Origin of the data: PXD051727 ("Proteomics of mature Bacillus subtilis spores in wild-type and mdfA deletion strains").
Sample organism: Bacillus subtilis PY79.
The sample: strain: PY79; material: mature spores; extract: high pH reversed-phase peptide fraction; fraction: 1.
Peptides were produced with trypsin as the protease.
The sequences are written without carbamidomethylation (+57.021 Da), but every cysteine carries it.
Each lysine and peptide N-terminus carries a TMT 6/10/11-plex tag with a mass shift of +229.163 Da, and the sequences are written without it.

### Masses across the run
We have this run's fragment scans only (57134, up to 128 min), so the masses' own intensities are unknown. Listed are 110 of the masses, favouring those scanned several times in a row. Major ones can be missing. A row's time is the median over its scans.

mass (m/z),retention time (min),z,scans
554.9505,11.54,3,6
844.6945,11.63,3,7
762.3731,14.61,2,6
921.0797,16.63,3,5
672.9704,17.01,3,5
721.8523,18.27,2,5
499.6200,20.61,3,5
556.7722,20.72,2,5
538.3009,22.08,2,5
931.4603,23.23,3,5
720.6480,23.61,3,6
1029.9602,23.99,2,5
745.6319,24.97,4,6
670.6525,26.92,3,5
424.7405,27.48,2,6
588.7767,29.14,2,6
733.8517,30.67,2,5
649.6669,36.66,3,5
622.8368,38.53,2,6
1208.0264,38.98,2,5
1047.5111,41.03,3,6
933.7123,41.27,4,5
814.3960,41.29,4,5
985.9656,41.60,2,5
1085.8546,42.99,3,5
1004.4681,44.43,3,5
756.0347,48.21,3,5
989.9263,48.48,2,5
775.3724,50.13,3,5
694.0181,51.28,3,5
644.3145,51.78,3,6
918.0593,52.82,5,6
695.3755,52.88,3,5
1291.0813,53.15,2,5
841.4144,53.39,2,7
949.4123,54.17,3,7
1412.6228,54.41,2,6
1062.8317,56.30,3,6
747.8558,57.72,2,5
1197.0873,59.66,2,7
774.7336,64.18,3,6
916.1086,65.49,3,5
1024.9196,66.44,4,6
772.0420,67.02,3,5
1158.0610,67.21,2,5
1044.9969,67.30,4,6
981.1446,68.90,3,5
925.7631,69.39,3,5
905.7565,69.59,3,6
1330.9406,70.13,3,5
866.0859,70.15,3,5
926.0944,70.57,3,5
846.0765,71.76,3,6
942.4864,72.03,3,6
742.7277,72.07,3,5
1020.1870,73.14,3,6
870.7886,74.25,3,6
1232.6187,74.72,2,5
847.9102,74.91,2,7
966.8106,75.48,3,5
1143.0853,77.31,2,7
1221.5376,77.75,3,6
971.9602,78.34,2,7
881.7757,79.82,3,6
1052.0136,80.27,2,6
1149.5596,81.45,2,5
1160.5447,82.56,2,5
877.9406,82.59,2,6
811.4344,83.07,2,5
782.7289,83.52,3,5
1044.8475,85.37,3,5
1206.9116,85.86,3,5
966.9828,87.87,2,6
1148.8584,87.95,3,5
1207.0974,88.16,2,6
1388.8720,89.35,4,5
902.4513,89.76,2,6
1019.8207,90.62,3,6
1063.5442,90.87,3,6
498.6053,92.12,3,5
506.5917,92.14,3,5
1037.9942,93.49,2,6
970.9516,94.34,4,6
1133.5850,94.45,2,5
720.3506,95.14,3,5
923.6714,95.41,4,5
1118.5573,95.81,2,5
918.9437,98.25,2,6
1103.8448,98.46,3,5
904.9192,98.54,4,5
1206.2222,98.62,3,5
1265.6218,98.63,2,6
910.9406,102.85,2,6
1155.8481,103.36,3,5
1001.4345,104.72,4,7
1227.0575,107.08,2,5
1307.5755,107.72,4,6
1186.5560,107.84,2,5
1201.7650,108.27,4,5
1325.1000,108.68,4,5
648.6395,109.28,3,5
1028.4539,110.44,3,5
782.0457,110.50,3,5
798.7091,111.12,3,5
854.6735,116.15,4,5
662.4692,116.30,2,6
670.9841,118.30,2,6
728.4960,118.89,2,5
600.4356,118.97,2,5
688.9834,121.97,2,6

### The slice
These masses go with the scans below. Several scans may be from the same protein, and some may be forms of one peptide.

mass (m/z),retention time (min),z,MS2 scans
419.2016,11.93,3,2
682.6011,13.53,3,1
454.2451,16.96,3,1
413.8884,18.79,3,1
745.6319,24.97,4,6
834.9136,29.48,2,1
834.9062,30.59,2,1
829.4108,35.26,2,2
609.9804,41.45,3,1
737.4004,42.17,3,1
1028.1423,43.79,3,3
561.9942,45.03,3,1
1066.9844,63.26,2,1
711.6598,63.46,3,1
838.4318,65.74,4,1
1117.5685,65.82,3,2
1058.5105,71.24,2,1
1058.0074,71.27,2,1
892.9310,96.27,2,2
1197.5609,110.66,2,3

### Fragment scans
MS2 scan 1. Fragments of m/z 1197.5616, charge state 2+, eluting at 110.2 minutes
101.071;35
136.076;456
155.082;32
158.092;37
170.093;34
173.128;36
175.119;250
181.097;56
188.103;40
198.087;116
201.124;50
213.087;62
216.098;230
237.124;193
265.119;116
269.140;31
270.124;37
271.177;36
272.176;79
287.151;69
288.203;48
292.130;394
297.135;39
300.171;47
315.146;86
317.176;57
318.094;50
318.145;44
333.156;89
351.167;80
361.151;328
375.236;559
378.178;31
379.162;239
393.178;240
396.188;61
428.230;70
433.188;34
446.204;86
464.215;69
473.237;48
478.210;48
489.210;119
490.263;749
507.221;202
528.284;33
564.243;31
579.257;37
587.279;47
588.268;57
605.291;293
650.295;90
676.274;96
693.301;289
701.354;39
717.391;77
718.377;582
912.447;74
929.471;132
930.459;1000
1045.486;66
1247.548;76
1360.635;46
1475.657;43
Fragment annotation: none made
Proposed peptide: no peptide assigned

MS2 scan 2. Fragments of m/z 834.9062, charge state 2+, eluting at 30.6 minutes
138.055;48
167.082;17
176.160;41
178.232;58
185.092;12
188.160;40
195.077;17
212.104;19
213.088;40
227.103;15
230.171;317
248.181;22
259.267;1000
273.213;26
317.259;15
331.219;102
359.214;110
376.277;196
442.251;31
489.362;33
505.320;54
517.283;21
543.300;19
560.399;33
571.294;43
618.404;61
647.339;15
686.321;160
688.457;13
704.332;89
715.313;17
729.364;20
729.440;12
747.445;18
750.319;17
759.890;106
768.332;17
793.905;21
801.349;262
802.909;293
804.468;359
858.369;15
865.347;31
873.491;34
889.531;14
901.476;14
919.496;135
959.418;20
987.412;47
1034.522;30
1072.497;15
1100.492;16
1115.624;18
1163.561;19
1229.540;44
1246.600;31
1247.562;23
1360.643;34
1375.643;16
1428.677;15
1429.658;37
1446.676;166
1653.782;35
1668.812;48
Fragment annotation: y1 +K (376.277), y2 +E (505.320), y3 +L (618.404), y4 +E (747.445), y5 +G (804.468), y6 +N[+0.9840] (919.496), y7 +D (1034.522), y8 +E (1163.561), b1 +E (359.214), b4 +M[+15.9949]ED (750.319), b5 +N[+0.9840] (865.347), y4-H2O (729.440), y9-CH4SO (1246.600), b2-CH4SO (442.251), b3-CH4SO (571.294), b4-CH4SO (686.321), b5-CH4SO (801.349), b6-CH4SO (858.369), b7-CH4SO (987.412), b8-CH4SO (1100.492), b9-CH4SO (1229.540), a1 (331.219), p-CH4SO(2+) (802.909), p (1668.812), whole tag (230.171)
Proposed peptide: EM[+15.9949]EDN[+0.9840]GELEK
How sure: confident, 99%
Source protein: Arginine-binding extracellular protein ArtP (artP, P54535)

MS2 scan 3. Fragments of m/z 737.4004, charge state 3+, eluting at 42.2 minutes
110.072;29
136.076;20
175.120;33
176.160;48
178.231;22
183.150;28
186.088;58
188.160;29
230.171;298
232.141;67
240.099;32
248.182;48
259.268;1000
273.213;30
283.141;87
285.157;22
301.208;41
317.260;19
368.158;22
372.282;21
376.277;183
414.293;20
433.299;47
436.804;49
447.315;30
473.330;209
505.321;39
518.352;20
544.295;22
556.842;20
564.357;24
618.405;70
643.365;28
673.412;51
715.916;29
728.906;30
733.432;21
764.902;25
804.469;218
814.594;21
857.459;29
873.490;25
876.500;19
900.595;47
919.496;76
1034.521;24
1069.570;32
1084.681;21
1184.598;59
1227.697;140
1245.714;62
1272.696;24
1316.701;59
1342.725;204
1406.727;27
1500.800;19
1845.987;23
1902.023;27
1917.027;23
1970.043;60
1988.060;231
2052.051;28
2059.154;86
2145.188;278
Against scan 2, the neutral mass is about 541.38 Da heavier. The peaks in common include that scan's y1, y2, y3, y5, y6 and y7. Shifted by that mass: that scan's b1 to 900.595 (b4 here), b5 to 1406.727 (b8 here).
Fragment annotation: y1 +K (376.277), y2 +E (505.321), y3 +L (618.405), y5 +GE (804.469), y6 +N[+0.9840] (919.496), y7 +D (1034.521), b1 +A (301.208), b2 +L (414.293), b4 +KE (900.595), b8 (1406.727), y12-CH4SO (1845.987), b7-CH4SO (1227.697), b8-CH4SO (1342.725), a1 (273.213), whole tag (230.171)
Proposed peptide: ALKEM[+15.9949]EDN[+0.9840]GELEK
How sure: confident, 99%
Source protein: Arginine-binding extracellular protein ArtP (artP, P54535)

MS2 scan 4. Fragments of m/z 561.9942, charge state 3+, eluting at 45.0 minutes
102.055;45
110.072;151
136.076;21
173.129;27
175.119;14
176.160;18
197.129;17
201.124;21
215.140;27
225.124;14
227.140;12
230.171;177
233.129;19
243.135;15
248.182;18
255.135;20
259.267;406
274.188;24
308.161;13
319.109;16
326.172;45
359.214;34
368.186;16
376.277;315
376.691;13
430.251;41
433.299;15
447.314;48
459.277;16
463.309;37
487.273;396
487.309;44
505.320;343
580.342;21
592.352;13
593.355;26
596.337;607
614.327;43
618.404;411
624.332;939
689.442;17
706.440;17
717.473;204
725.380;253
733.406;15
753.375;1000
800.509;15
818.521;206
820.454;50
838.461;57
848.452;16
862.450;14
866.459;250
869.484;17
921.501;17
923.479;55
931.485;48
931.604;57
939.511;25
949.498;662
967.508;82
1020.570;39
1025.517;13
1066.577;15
Fragment annotation: y1 +K (376.277), y2 +E (505.320), y3 +I (618.404), y4 +V (717.473), y5 +T (818.521), y6 +L (931.604), b1 +E (359.214), b2 +A (430.251), b3 +G (487.273), b4 +H (624.332), b5 +E (753.375), b6 +L (866.459), b7 +T (967.508), b8 +V (1066.577), y2-H2O (487.309), y5-H2O (800.509), b5-H2O(2+) (368.186), b6-H2O (848.452), b7-H2O (949.498), a3 (459.277), a4 (596.337), a5 (725.380), a6 (838.461), a7 (939.511), internal-TV-CO (173.129), internal-LT-H2O (197.129), internal-TV (201.124), internal-LT (215.140), internal-EL-H2O (225.124), internal-EL (243.135), imm. E (102.055), imm. H (110.072), whole tag (230.171)
Proposed peptide: EAGHELTVIEK
How sure: confident, 99%
Source protein: General stress protein 18 (yfkM, P80876)

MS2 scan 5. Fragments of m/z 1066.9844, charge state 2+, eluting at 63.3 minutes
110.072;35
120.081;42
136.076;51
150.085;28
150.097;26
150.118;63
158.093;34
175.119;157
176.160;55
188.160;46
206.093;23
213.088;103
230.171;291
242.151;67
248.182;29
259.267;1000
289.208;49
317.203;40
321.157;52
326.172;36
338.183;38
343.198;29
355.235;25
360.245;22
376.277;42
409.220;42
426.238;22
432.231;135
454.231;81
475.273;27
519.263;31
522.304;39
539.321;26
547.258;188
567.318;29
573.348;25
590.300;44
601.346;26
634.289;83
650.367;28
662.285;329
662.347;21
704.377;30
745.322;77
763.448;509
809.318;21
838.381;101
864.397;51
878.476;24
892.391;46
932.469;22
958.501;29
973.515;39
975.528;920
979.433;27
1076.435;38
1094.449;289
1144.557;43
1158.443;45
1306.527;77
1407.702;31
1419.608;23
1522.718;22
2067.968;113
Fragment annotation: y1 +R (175.119), y2 +Y (338.183), y3 +A (409.220), y4 +L (522.304), y5 +Q (650.367), y6 +L (763.448), y7 +D (878.476), y8 +P (975.528), b1 +S (317.203), b2 +D (432.231), b3 +D (547.258), b4 +D (662.285), b5 +M[+15.9949] (809.318), b8 +FSD (1158.443), y1-NH3 (158.093), y2-NH3 (321.157), y8-NH3 (958.501), y12-CH4SO (1407.702), y13-CH4SO (1522.718), b5-CH4SO (745.322), b6-CH4SO (892.391), b8-CH4SO (1094.449), b10-CH4SO (1306.527), b11-CH4SO (1419.608), a1 (289.208), a3 (519.263), a4 (634.289), internal-DP (213.088), internal-LQ (242.151), internal-PDL (326.172), internal-LQL (355.235), internal-PDLQ (454.231), internal-PDLQL (567.318), imm. F (120.081), imm. Y (136.076), whole tag (230.171)
Proposed peptide: SDDDM[+15.9949]FSDPDLQLAYR
How sure: confident, 99%
Source protein: HTH-type transcriptional regulator Xre (xre, P23789)

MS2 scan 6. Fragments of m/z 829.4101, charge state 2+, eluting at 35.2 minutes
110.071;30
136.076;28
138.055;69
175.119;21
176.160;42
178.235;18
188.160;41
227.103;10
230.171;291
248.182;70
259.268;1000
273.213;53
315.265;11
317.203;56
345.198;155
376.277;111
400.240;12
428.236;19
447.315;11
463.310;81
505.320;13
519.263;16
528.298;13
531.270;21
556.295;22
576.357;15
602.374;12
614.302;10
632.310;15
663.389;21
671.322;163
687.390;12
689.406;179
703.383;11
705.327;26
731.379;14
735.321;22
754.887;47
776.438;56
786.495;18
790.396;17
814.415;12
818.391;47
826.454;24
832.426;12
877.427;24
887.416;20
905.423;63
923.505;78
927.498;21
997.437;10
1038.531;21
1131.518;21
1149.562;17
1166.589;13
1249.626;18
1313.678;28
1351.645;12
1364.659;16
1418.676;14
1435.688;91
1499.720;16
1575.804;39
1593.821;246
Fragment annotation: y1 +K (376.277), y2 +S (463.310), y4 +PE (689.406), y5 +S (776.438), y6 +F (923.505), y7 +D (1038.531), y8 +Q (1166.589), b1 +D (345.198), b4 +M[+15.9949]QD (735.321), y8-NH3 (1149.562), y9-CH4SO (1249.626), b2-CH4SO (428.236), b3-CH4SO (556.295), b4-CH4SO (671.322), b5-CH4SO (818.391), b6-CH4SO (905.423), b8-CH4SO (1131.518), a1 (317.203), whole tag (230.171)
Proposed peptide: DM[+15.9949]QDFSPESK
How sure: confident, 99%
Source protein: HTH-type transcriptional regulator Xre (xre, P23789)

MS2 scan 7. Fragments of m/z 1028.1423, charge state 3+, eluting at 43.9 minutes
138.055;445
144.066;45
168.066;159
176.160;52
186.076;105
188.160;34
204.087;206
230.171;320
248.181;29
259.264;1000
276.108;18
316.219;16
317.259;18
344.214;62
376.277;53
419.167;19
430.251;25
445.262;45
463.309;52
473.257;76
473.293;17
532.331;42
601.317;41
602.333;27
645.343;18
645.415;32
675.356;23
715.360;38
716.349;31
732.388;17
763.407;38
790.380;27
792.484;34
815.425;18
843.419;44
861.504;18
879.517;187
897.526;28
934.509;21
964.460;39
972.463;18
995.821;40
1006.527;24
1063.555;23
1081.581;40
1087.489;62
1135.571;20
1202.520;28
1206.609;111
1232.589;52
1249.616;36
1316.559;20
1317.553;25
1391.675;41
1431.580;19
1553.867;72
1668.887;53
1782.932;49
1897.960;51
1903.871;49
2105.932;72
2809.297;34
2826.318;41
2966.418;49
Fragment annotation: none made
Proposed peptide: unknown

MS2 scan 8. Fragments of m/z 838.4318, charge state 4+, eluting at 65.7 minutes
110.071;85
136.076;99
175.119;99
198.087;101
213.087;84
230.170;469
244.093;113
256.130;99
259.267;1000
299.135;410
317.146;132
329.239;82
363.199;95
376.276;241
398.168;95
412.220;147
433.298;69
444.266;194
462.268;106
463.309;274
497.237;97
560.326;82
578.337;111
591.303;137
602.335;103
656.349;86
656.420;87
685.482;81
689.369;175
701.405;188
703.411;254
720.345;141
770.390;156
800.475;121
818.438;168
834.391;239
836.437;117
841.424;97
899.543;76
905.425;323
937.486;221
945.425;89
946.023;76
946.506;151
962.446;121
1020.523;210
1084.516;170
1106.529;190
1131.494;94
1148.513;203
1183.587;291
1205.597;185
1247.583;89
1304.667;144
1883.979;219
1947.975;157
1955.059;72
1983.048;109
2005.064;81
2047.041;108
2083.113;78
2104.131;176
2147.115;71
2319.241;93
Fragment annotation: y1 +R (175.119), y3 +TS (363.199), y4 +V (462.268), y6 +QL (703.411), y7 +D (818.438), y8 +Q (946.506), y9 +C (1106.529), y10 +V (1205.597), y11 +V (1304.667), y15 (2005.064), y16 +V (2104.131), b1 +V (329.239), b2 +D (444.266), b3 +M[+15.9949] (591.303), b4 +E (720.345), b5 +N (834.391), b6 +A (905.425), b7 +G (962.446), b9 +AD (1148.513), b10 +V (1247.583), b14 (1947.975), b15 +V (2047.041), b4-CH4SO (656.349), b5-CH4SO (770.390), b6-CH4SO (841.424), b7-NH3 (945.425), b9-CH4SO (1084.516), b9-NH3 (1131.494), b10-CH4SO (1183.587), b14-CH4SO (1883.979), b15-CH4SO (1983.048), internal-GAD (244.093), internal-DKE (602.335), internal-VDKE (701.405), whole tag (230.170)
Proposed peptide: VDM[+15.9949]ENAGADVVDKEVVVCQDQLVTSR
How sure: confident, 99%
Source protein: General stress protein 18 (yfkM, P80876)

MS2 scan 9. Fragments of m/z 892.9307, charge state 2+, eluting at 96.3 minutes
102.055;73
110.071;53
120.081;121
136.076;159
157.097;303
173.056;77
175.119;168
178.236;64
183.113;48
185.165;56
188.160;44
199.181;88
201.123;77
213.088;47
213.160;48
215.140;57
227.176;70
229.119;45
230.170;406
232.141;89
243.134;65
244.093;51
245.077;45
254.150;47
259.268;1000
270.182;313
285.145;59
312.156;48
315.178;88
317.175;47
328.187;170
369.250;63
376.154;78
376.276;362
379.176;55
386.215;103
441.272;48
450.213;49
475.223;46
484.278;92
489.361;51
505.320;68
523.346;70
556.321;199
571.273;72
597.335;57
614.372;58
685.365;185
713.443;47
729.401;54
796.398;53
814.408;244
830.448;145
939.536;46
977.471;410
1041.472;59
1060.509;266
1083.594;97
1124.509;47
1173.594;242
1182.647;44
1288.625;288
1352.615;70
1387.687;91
Fragment annotation: none made
Proposed peptide: not identified

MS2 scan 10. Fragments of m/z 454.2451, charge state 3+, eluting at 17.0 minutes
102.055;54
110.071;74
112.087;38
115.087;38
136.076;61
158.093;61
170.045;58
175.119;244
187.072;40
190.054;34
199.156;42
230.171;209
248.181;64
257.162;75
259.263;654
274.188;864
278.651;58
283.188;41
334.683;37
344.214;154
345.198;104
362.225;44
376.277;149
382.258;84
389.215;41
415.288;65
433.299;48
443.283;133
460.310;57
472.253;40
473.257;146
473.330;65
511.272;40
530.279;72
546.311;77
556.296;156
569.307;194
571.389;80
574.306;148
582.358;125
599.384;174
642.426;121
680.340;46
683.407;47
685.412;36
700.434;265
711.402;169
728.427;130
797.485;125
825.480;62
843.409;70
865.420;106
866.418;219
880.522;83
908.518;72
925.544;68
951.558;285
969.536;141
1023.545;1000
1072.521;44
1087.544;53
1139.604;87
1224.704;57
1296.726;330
Fragment annotation: y1 +R (175.119), y2 +V (274.188), y3 +D (389.215), b1 +N (344.214), b2 +V (443.283), b3 +R (599.384), b4 +E (728.427), b5 +P (825.480), b7 +M[+15.9949]D (1087.544), y1-NH3 (158.093), y2-NH3 (257.162), y4-CH4SO (472.253), y5-CH4SO (569.307), b3-NH3 (582.358), b4-NH3 (711.402), b6-CH4SO (908.518), b7-CH4SO (1023.545), a2 (415.288), a3 (571.389), a4 (700.434), a5 (797.485), imm. E (102.055), imm. R-NH3 (112.087), whole tag (230.171)
Proposed peptide: NVREPM[+15.9949]DVR
How sure: confident, 99%
Source protein: Putative amino acid efflux protein YcgF (ycgF, P94381)

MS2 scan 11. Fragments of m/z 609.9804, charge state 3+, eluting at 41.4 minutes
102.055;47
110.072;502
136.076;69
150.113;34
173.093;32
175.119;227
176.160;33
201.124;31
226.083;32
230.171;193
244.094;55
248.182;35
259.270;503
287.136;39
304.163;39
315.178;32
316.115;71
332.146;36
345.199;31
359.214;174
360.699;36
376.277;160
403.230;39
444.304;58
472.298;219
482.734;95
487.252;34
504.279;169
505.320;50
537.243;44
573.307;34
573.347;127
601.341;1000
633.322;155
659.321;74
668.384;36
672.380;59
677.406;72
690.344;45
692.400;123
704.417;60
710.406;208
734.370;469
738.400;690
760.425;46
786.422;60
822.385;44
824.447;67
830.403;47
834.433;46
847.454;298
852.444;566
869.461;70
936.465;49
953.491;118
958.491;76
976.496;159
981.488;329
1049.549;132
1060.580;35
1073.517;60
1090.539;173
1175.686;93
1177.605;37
Fragment annotation: y1 +R (175.119), y2 +E (304.163), y3 +V (403.230), y4 +T (504.279), y5 +E (633.322), y6 +T (734.370), y7 +L (847.454), y8 +E (976.496), y9 +N (1090.539), b1 +E (359.214), b2 +L (472.298), b3 +E (601.341), b4 +H (738.400), b5 +N (852.444), b6 +E (981.488), y2-NH3 (287.136), y4-NH3 (487.252), y8-H2O (958.491), y9-NH3 (1073.517), b4-H2O(2+) (360.699), b5-H2O (834.433), b6-NH3(2+) (482.734), b8-H2O (1177.605), a2 (444.304), a3 (573.347), a4 (710.406), a5 (824.447), a6 (953.491), internal-TV (201.124), internal-NE-H2O (226.083), internal-NE (244.094), internal-TET (332.146), imm. E (102.055), imm. H (110.072), whole tag (230.171)
Proposed peptide: ELEHNELTETVER
How sure: confident, 99%
Source protein: Chemotaxis protein CheA (cheA, P29072)

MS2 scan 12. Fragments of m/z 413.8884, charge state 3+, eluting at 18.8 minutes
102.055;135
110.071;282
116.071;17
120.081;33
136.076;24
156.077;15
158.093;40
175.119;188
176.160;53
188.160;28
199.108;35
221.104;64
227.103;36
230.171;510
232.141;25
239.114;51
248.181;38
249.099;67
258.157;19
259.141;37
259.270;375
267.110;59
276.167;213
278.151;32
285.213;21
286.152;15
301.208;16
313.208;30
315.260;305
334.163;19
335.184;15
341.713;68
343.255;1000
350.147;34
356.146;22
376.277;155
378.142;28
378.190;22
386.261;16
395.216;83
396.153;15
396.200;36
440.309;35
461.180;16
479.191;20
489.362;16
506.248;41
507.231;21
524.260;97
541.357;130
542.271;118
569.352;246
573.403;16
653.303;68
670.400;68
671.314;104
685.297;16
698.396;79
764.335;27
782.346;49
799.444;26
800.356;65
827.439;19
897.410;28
Fragment annotation: y1 +R (175.119), y2 +T (276.167), y4 +EH (542.271), y5 +E (671.314), y6 +E (800.356), y7 +P (897.410), b1 +L (343.255), b2 +P (440.309), b3 +E (569.352), b4 +E (698.396), b5 +E (827.439), y1-NH3 (158.093), y2-H2O (258.157), y2-NH3 (259.141), y3-H2O (395.216), y3-NH3 (396.200), y4-H2O (524.260), y5-H2O (653.303), y6-H2O (782.346), a1 (315.260), a3 (541.357), a4 (670.400), a5 (799.444), internal-PE-CO (199.108), internal-HT-H2O (221.104), internal-PE (227.103), internal-HT (239.114), internal-EH-H2O (249.099), internal-EH (267.110), internal-PEE (356.146), internal-EEH-H2O (378.142), internal-EEH (396.153), imm. E (102.055), imm. H (110.071), whole tag (230.171)
Proposed peptide: LPEEEHTR
How sure: confident, 99%
Source protein: Uncharacterized protein YpfA (ypfA, P38491)

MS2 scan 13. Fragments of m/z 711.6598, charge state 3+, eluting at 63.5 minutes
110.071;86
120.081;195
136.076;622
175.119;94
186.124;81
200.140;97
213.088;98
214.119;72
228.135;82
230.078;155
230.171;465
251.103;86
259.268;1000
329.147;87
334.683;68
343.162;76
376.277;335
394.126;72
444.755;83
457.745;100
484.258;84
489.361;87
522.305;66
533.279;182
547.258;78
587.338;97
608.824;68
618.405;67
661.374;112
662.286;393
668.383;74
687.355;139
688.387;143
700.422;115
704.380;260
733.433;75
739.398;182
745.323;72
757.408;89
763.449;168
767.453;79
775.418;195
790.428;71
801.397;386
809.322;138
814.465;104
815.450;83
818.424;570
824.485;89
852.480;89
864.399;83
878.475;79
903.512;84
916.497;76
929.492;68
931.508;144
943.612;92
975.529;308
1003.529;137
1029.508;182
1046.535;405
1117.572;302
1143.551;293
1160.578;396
Same neutral mass as scan 5, in a different charge state and at about the same time. Shared peaks include that scan's b3, b4, b5, y1, y4, y6, y7 and y8.
Fragment annotation: y1 +R (175.119), y4 +LAY (522.305), y6 +LQ (763.449), y7 +D (878.475), y8 +P (975.529), b3 +SDD (547.258), b4 +D (662.286), b5 +M[+15.9949] (809.322), b5-CH4SO (745.323), imm. F (120.081), imm. Y (136.076), whole tag (230.171)
Proposed peptide: SDDDM[+15.9949]FSDPDLQLAYR
How sure: confident, 99%
Source protein: HTH-type transcriptional regulator Xre (xre, P23789)

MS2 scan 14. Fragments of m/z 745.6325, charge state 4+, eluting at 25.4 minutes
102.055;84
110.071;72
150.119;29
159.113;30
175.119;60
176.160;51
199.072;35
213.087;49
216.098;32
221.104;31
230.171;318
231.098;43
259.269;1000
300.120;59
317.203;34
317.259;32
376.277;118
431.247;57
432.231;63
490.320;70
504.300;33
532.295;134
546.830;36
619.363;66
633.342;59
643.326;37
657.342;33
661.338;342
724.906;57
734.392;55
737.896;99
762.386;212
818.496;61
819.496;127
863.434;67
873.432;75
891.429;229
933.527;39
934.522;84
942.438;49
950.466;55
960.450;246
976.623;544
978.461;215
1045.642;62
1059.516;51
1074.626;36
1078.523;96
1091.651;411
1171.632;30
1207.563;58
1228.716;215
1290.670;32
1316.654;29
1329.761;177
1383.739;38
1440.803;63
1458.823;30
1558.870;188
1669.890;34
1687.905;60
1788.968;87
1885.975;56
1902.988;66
Fragment annotation: none made
Proposed peptide: unassigned
Some peaks fit a peptide that may have been co-isolated: SNTETESVNTETQTHNKENK [z=4] - y1 (376.277), b2 (431.247), y2 (490.320), b3 (532.295), y3 (619.363), b4 (661.338), b5 (762.386), b6 (891.429), y4 (976.623), b7 (978.461)

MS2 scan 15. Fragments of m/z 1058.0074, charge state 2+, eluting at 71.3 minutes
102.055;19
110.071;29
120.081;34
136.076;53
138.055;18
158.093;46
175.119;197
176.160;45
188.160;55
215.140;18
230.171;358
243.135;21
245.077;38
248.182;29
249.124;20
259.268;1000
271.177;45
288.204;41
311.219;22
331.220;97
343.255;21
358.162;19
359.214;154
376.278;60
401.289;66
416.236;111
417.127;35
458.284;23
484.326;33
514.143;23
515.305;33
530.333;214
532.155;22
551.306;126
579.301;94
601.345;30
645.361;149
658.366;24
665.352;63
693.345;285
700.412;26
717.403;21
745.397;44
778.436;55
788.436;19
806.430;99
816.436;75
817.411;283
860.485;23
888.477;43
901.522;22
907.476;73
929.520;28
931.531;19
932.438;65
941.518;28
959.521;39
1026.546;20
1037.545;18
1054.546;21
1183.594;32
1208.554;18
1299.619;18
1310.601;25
Fragment annotation: y1 +R (175.119), y2 +L (288.204), y3 +I (401.289), y4 +E (530.333), y5 +D (645.361), y7 +GD (817.411), y8 +D (932.438), y10 +FE (1208.554), b1 +E (359.214), b2 +G (416.236), b3 +Y (579.301), b4 +N (693.345), b5 +I (806.430), b6 +T (907.476), b7 +F (1054.546), b8 +E (1183.594), y1-NH3 (158.093), y2-NH3 (271.177), a1 (331.220), a3 (551.306), a4 (665.352), a5 (778.436), a7 (1026.546), internal-IT (215.140), internal-EI (243.135), internal-ED (245.077), internal-TF (249.124), internal-DEI (358.162), internal-EDGD (417.127), imm. E (102.055), imm. F (120.081), imm. Y (136.076), whole tag (230.171)
Proposed peptide: EGYNITFEDGDDEILR
How sure: confident, 99%
Source protein: Aryl-phospho-beta-D-glucosidase BglA (bglA, P42973)

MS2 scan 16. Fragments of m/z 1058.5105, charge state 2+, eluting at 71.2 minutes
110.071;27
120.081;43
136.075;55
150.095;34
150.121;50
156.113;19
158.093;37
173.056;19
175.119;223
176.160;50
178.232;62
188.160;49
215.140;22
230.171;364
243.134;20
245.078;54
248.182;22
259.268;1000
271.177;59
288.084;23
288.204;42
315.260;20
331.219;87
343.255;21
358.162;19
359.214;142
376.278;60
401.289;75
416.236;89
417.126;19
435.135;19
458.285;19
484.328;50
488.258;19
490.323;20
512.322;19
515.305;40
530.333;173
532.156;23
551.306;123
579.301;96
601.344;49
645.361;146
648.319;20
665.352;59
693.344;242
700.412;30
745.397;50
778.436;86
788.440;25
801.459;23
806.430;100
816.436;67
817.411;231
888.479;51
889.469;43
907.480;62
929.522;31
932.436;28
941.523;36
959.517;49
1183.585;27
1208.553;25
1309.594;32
Fragment annotation: y1 +R (175.119), y2 +L (288.204), y3 +I (401.289), y4 +E (530.333), y5 +D (645.361), y7 +GD (817.411), y8 +D (932.436), y10 +FE (1208.553), y11 +T (1309.594), b1 +E (359.214), b2 +G (416.236), b3 +Y (579.301), b4 +N (693.344), b5 +I (806.430), b6 +T (907.480), b8 +FE (1183.585), y1-NH3 (158.093), y2-NH3 (271.177), y4-H2O (512.322), b6-H2O (889.469), a1 (331.219), a3 (551.306), a4 (665.352), a5 (778.436), internal-DG (173.056), internal-IT (215.140), internal-EI (243.134), internal-ED (245.078), internal-DGD (288.084), internal-DEI (358.162), internal-EDGD (417.126), imm. F (120.081), imm. Y (136.075), whole tag (230.171)
Proposed peptide: EGYNITFEDGDDEILR picked at isotope +1
How sure: confident, 99%
Source protein: Aryl-phospho-beta-D-glucosidase BglA (bglA, P42973)

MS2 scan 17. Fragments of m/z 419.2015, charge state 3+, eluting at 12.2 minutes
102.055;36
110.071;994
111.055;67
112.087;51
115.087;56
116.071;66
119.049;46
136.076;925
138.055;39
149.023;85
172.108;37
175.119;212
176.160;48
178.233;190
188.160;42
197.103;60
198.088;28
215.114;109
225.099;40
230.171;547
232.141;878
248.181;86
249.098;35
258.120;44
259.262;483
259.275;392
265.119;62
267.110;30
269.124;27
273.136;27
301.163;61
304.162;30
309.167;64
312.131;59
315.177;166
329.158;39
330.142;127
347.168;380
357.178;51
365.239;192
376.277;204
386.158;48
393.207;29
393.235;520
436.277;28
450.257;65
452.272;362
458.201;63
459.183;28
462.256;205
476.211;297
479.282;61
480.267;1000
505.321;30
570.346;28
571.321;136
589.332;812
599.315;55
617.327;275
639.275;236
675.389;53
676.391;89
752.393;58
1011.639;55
Fragment annotation: y1 +R (175.119), y2 +G (232.141), y3 +N[+0.9840] (347.168), y4 +E (476.211), y5 +Y (639.275), b1 +Y (393.235), b2 +S (480.267), b3 +H (617.327), b3(2+) (309.167), y2-NH3 (215.114), y3-H2O (329.158), y3-NH3 (330.142), y4-H2O (458.201), y4-NH3 (459.183), b2-H2O (462.256), b3-H2O (599.315), a1 (365.239), a2 (452.272), a3 (589.332), internal-SH-CO (197.103), internal-SH (225.099), imm. E (102.055), imm. H (110.071), imm. R-NH3 (112.087), imm. Y (136.076), whole tag (230.171)
Proposed peptide: YSHYEN[+0.9840]GR
How sure: confident, 99%
Source protein: HTH-type transcriptional regulator Xre (xre, P23789)

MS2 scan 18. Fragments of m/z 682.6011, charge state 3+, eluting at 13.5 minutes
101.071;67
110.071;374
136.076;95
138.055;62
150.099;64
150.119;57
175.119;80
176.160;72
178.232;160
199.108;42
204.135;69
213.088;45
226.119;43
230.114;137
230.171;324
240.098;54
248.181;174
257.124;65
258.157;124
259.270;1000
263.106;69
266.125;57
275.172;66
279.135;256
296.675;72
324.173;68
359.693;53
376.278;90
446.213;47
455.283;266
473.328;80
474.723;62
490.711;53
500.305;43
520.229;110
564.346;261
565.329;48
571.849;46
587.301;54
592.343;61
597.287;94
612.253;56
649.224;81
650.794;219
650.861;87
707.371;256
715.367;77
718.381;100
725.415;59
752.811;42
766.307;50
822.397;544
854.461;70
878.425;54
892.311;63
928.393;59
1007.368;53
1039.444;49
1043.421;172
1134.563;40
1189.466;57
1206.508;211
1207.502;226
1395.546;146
Fragment annotation: none made
Proposed peptide: unassigned

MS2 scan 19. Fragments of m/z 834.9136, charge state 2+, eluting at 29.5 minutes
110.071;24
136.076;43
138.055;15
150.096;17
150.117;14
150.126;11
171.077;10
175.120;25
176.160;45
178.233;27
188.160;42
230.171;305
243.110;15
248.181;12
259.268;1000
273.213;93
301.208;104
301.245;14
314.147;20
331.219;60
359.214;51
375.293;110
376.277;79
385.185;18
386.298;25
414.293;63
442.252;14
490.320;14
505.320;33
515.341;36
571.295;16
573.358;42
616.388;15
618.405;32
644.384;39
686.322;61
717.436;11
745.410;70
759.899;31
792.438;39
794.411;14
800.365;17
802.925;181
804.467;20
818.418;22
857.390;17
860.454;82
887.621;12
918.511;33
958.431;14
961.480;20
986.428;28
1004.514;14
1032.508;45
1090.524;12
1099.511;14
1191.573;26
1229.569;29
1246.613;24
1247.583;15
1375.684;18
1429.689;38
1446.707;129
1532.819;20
Fragment annotation: y1 +K (376.277), y2 +E (505.320), y3 +L (618.405), y5 +GE (804.467), y6 +N (918.511), b1 +E (359.214), b2-CH4SO (442.252), b3-CH4SO (571.295), b4-CH4SO (686.322), b5-CH4SO (800.365), b6-CH4SO (857.390), b7-CH4SO (986.428), b8-CH4SO (1099.511), a1 (331.219), whole tag (230.171)
Proposed peptide: EM[+15.9949]EDNGELEK picked at isotope +1
How sure: fairly confident, 85%
Source protein: Arginine-binding extracellular protein ArtP (artP, P54535)

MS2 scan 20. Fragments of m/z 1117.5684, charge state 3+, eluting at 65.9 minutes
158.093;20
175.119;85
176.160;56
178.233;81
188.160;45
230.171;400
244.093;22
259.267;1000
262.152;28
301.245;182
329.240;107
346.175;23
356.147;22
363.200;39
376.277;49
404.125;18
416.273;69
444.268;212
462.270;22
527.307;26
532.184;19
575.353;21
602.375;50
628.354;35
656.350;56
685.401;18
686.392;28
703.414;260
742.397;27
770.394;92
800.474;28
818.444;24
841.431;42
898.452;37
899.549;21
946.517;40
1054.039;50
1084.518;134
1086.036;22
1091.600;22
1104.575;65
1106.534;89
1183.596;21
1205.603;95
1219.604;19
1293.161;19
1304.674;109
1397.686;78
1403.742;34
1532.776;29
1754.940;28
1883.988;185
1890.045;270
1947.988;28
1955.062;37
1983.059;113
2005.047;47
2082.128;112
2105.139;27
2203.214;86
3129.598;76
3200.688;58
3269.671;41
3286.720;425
Same neutral mass as scan 8, at another charge and at about the same time. Recurring here: scan 8's y1, y3, y4, y6, y7, y9, y10 and y11.
Fragment annotation: y1 +R (175.119), y2 +S (262.152), y3 +T (363.200), y4 +V (462.270), y5 +L (575.353), y6 +Q (703.414), y7 +D (818.444), y9 +CQ (1106.534), y10 +V (1205.603), y11 +V (1304.674), y12 +V (1403.742), y13 +E (1532.776), y14 +K (1890.045), y17 +VVD (2203.214), b1 +V (329.240), b2 +D (444.268), b14 (1947.988), y1-NH3 (158.093), y3-NH3 (346.175), y6-H2O (685.401), y6-NH3 (686.392), b3-CH4SO (527.307), b4-CH4SO (656.350), b5-CH4SO (770.394), b6-CH4SO (841.431), b7-CH4SO (898.452), b9-CH4SO (1084.518), b12-CH4SO (1397.686), b13-CH4SO (1754.940), b14-CH4SO (1883.988), b15-CH4SO (1983.059), b16-CH4SO (2082.128), a1 (301.245), a2 (416.273), internal-GAD (244.093), internal-CQD (404.125), internal-CQDQ (532.184), whole tag (230.171)
Proposed peptide: VDM[+15.9949]ENAGADVVDKEVVVCQDQLVTSR
How sure: confident, 99%
Source protein: General stress protein 18 (yfkM, P80876)

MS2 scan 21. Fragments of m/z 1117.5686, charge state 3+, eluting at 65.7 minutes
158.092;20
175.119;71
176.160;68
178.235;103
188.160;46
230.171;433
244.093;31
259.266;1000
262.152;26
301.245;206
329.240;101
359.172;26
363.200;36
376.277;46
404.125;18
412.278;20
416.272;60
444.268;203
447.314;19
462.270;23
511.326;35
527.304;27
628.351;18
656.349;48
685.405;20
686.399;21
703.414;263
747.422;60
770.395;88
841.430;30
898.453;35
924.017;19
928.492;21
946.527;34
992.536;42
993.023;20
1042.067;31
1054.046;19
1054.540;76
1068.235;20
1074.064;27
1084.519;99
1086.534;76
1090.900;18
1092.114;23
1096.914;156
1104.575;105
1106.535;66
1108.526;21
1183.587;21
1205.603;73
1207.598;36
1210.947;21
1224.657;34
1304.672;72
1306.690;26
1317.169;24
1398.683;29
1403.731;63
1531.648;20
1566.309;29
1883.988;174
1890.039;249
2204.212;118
The same precursor as scan 20 and at about the same time. The peaks in common include that scan's y3, y4, y6, y9, y10, y11, y12 and y14.
Fragment annotation: y1 +R (175.119), y2 +S (262.152), y3 +T (363.200), y4 +V (462.270), y6 +QL (703.414), y9 +CQD (1106.535), y10 +V (1205.603), y11 +V (1304.672), y12 +V (1403.731), y14 +KE (1890.039), b1 +V (329.240), b2 +D (444.268), y1-NH3 (158.092), y6-H2O (685.405), y8-H2O (928.492), b3-CH4SO (527.304), b4-CH4SO (656.349), b5-CH4SO (770.395), b6-CH4SO (841.430), b7-CH4SO (898.453), b9-CH4SO (1084.519), b10-CH4SO (1183.587), b14-CH4SO (1883.988), a1 (301.245), a2 (416.272), internal-GAD (244.093), internal-CQD (404.125), whole tag (230.171)
Proposed peptide: VDM[+15.9949]ENAGADVVDKEVVVCQDQLVTSR
How sure: fairly confident, 90%
Source protein: General stress protein 18 (yfkM, P80876)

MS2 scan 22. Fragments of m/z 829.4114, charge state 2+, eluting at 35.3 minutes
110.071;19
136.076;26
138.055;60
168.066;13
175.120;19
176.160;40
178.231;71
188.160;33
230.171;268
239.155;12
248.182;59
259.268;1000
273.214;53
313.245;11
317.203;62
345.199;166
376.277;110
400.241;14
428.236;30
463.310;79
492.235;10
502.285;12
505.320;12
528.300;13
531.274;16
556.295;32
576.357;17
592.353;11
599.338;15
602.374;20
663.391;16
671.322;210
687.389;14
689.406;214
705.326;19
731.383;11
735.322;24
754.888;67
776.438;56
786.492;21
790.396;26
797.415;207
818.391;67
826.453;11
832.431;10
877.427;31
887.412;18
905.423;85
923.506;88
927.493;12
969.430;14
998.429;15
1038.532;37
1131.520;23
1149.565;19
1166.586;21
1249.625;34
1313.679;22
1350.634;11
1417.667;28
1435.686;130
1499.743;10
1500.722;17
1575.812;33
The same precursor as scan 6 and at about the same time. Shared peaks include that scan's b4, y1, y2, y4, y5, y6, y7 and y8.
Fragment annotation: y1 +K (376.277), y2 +S (463.310), y3 +E (592.353), y4 +P (689.406), y5 +S (776.438), y6 +F (923.506), y7 +D (1038.532), y8 +Q (1166.586), b1 +D (345.199), b2 +M[+15.9949] (492.235), b4 +QD (735.322), b6 +FS (969.430), y8-NH3 (1149.565), y9-CH4SO (1249.625), b2-CH4SO (428.236), b3-CH4SO (556.295), b4-CH4SO (671.322), b5-CH4SO (818.391), b6-CH4SO (905.423), b8-CH4SO (1131.520), a1 (317.203), p-CH4SO(2+) (797.415), whole tag (230.171)
Proposed peptide: DM[+15.9949]QDFSPESK
How sure: confident, 99%
Source protein: HTH-type transcriptional regulator Xre (xre, P23789)

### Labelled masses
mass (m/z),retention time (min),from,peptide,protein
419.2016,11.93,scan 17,YSHYEN[+0.9840]GR,xre
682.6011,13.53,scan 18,unlabelled,-
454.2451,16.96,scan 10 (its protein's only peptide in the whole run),NVREPM[+15.9949]DVR,ycgF (rests on one peptide)
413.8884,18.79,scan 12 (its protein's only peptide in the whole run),LPEEEHTR,ypfA (rests on one peptide)
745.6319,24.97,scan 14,unlabelled,-
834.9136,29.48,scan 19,EM[+15.9949]EDNGELEK picked at isotope +1,artP
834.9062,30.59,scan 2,EM[+15.9949]EDN[+0.9840]GELEK,artP
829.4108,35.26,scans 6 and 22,DM[+15.9949]QDFSPESK,xre
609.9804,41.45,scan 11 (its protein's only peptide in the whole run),ELEHNELTETVER,cheA (rests on one peptide)
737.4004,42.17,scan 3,ALKEM[+15.9949]EDN[+0.9840]GELEK,artP
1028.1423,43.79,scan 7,unlabelled,-
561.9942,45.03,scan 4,EAGHELTVIEK,yfkM
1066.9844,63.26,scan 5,SDDDM[+15.9949]FSDPDLQLAYR,xre
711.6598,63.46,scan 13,SDDDM[+15.9949]FSDPDLQLAYR,xre
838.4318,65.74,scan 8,VDM[+15.9949]ENAGADVVDKEVVVCQDQLVTSR,yfkM
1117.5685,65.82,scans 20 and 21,VDM[+15.9949]ENAGADVVDKEVVVCQDQLVTSR,yfkM
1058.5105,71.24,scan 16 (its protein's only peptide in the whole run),EGYNITFEDGDDEILR picked at isotope +1,bglA (rests on one peptide)
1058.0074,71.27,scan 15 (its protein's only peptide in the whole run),EGYNITFEDGDDEILR,bglA (rests on one peptide)
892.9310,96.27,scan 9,unlabelled,-
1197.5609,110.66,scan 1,unlabelled,-

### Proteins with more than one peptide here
- Scans 2, 3 and 19: 2 peptides of Arginine-binding extracellular protein ArtP (artP, P54535). These scans cover residues 233-245 of its 255 residues.
- Scans 4, 8, 20 and 21: 2 peptides of General stress protein 18 (yfkM, P80876). These scans cover residues 27-37 and 129-154 of its 172 residues.
- Scans 5, 6, 13, 17 and 22: 3 peptides of HTH-type transcriptional regulator Xre (xre, P23789). These scans cover residues 29-36 and 66-91 of its 113 residues.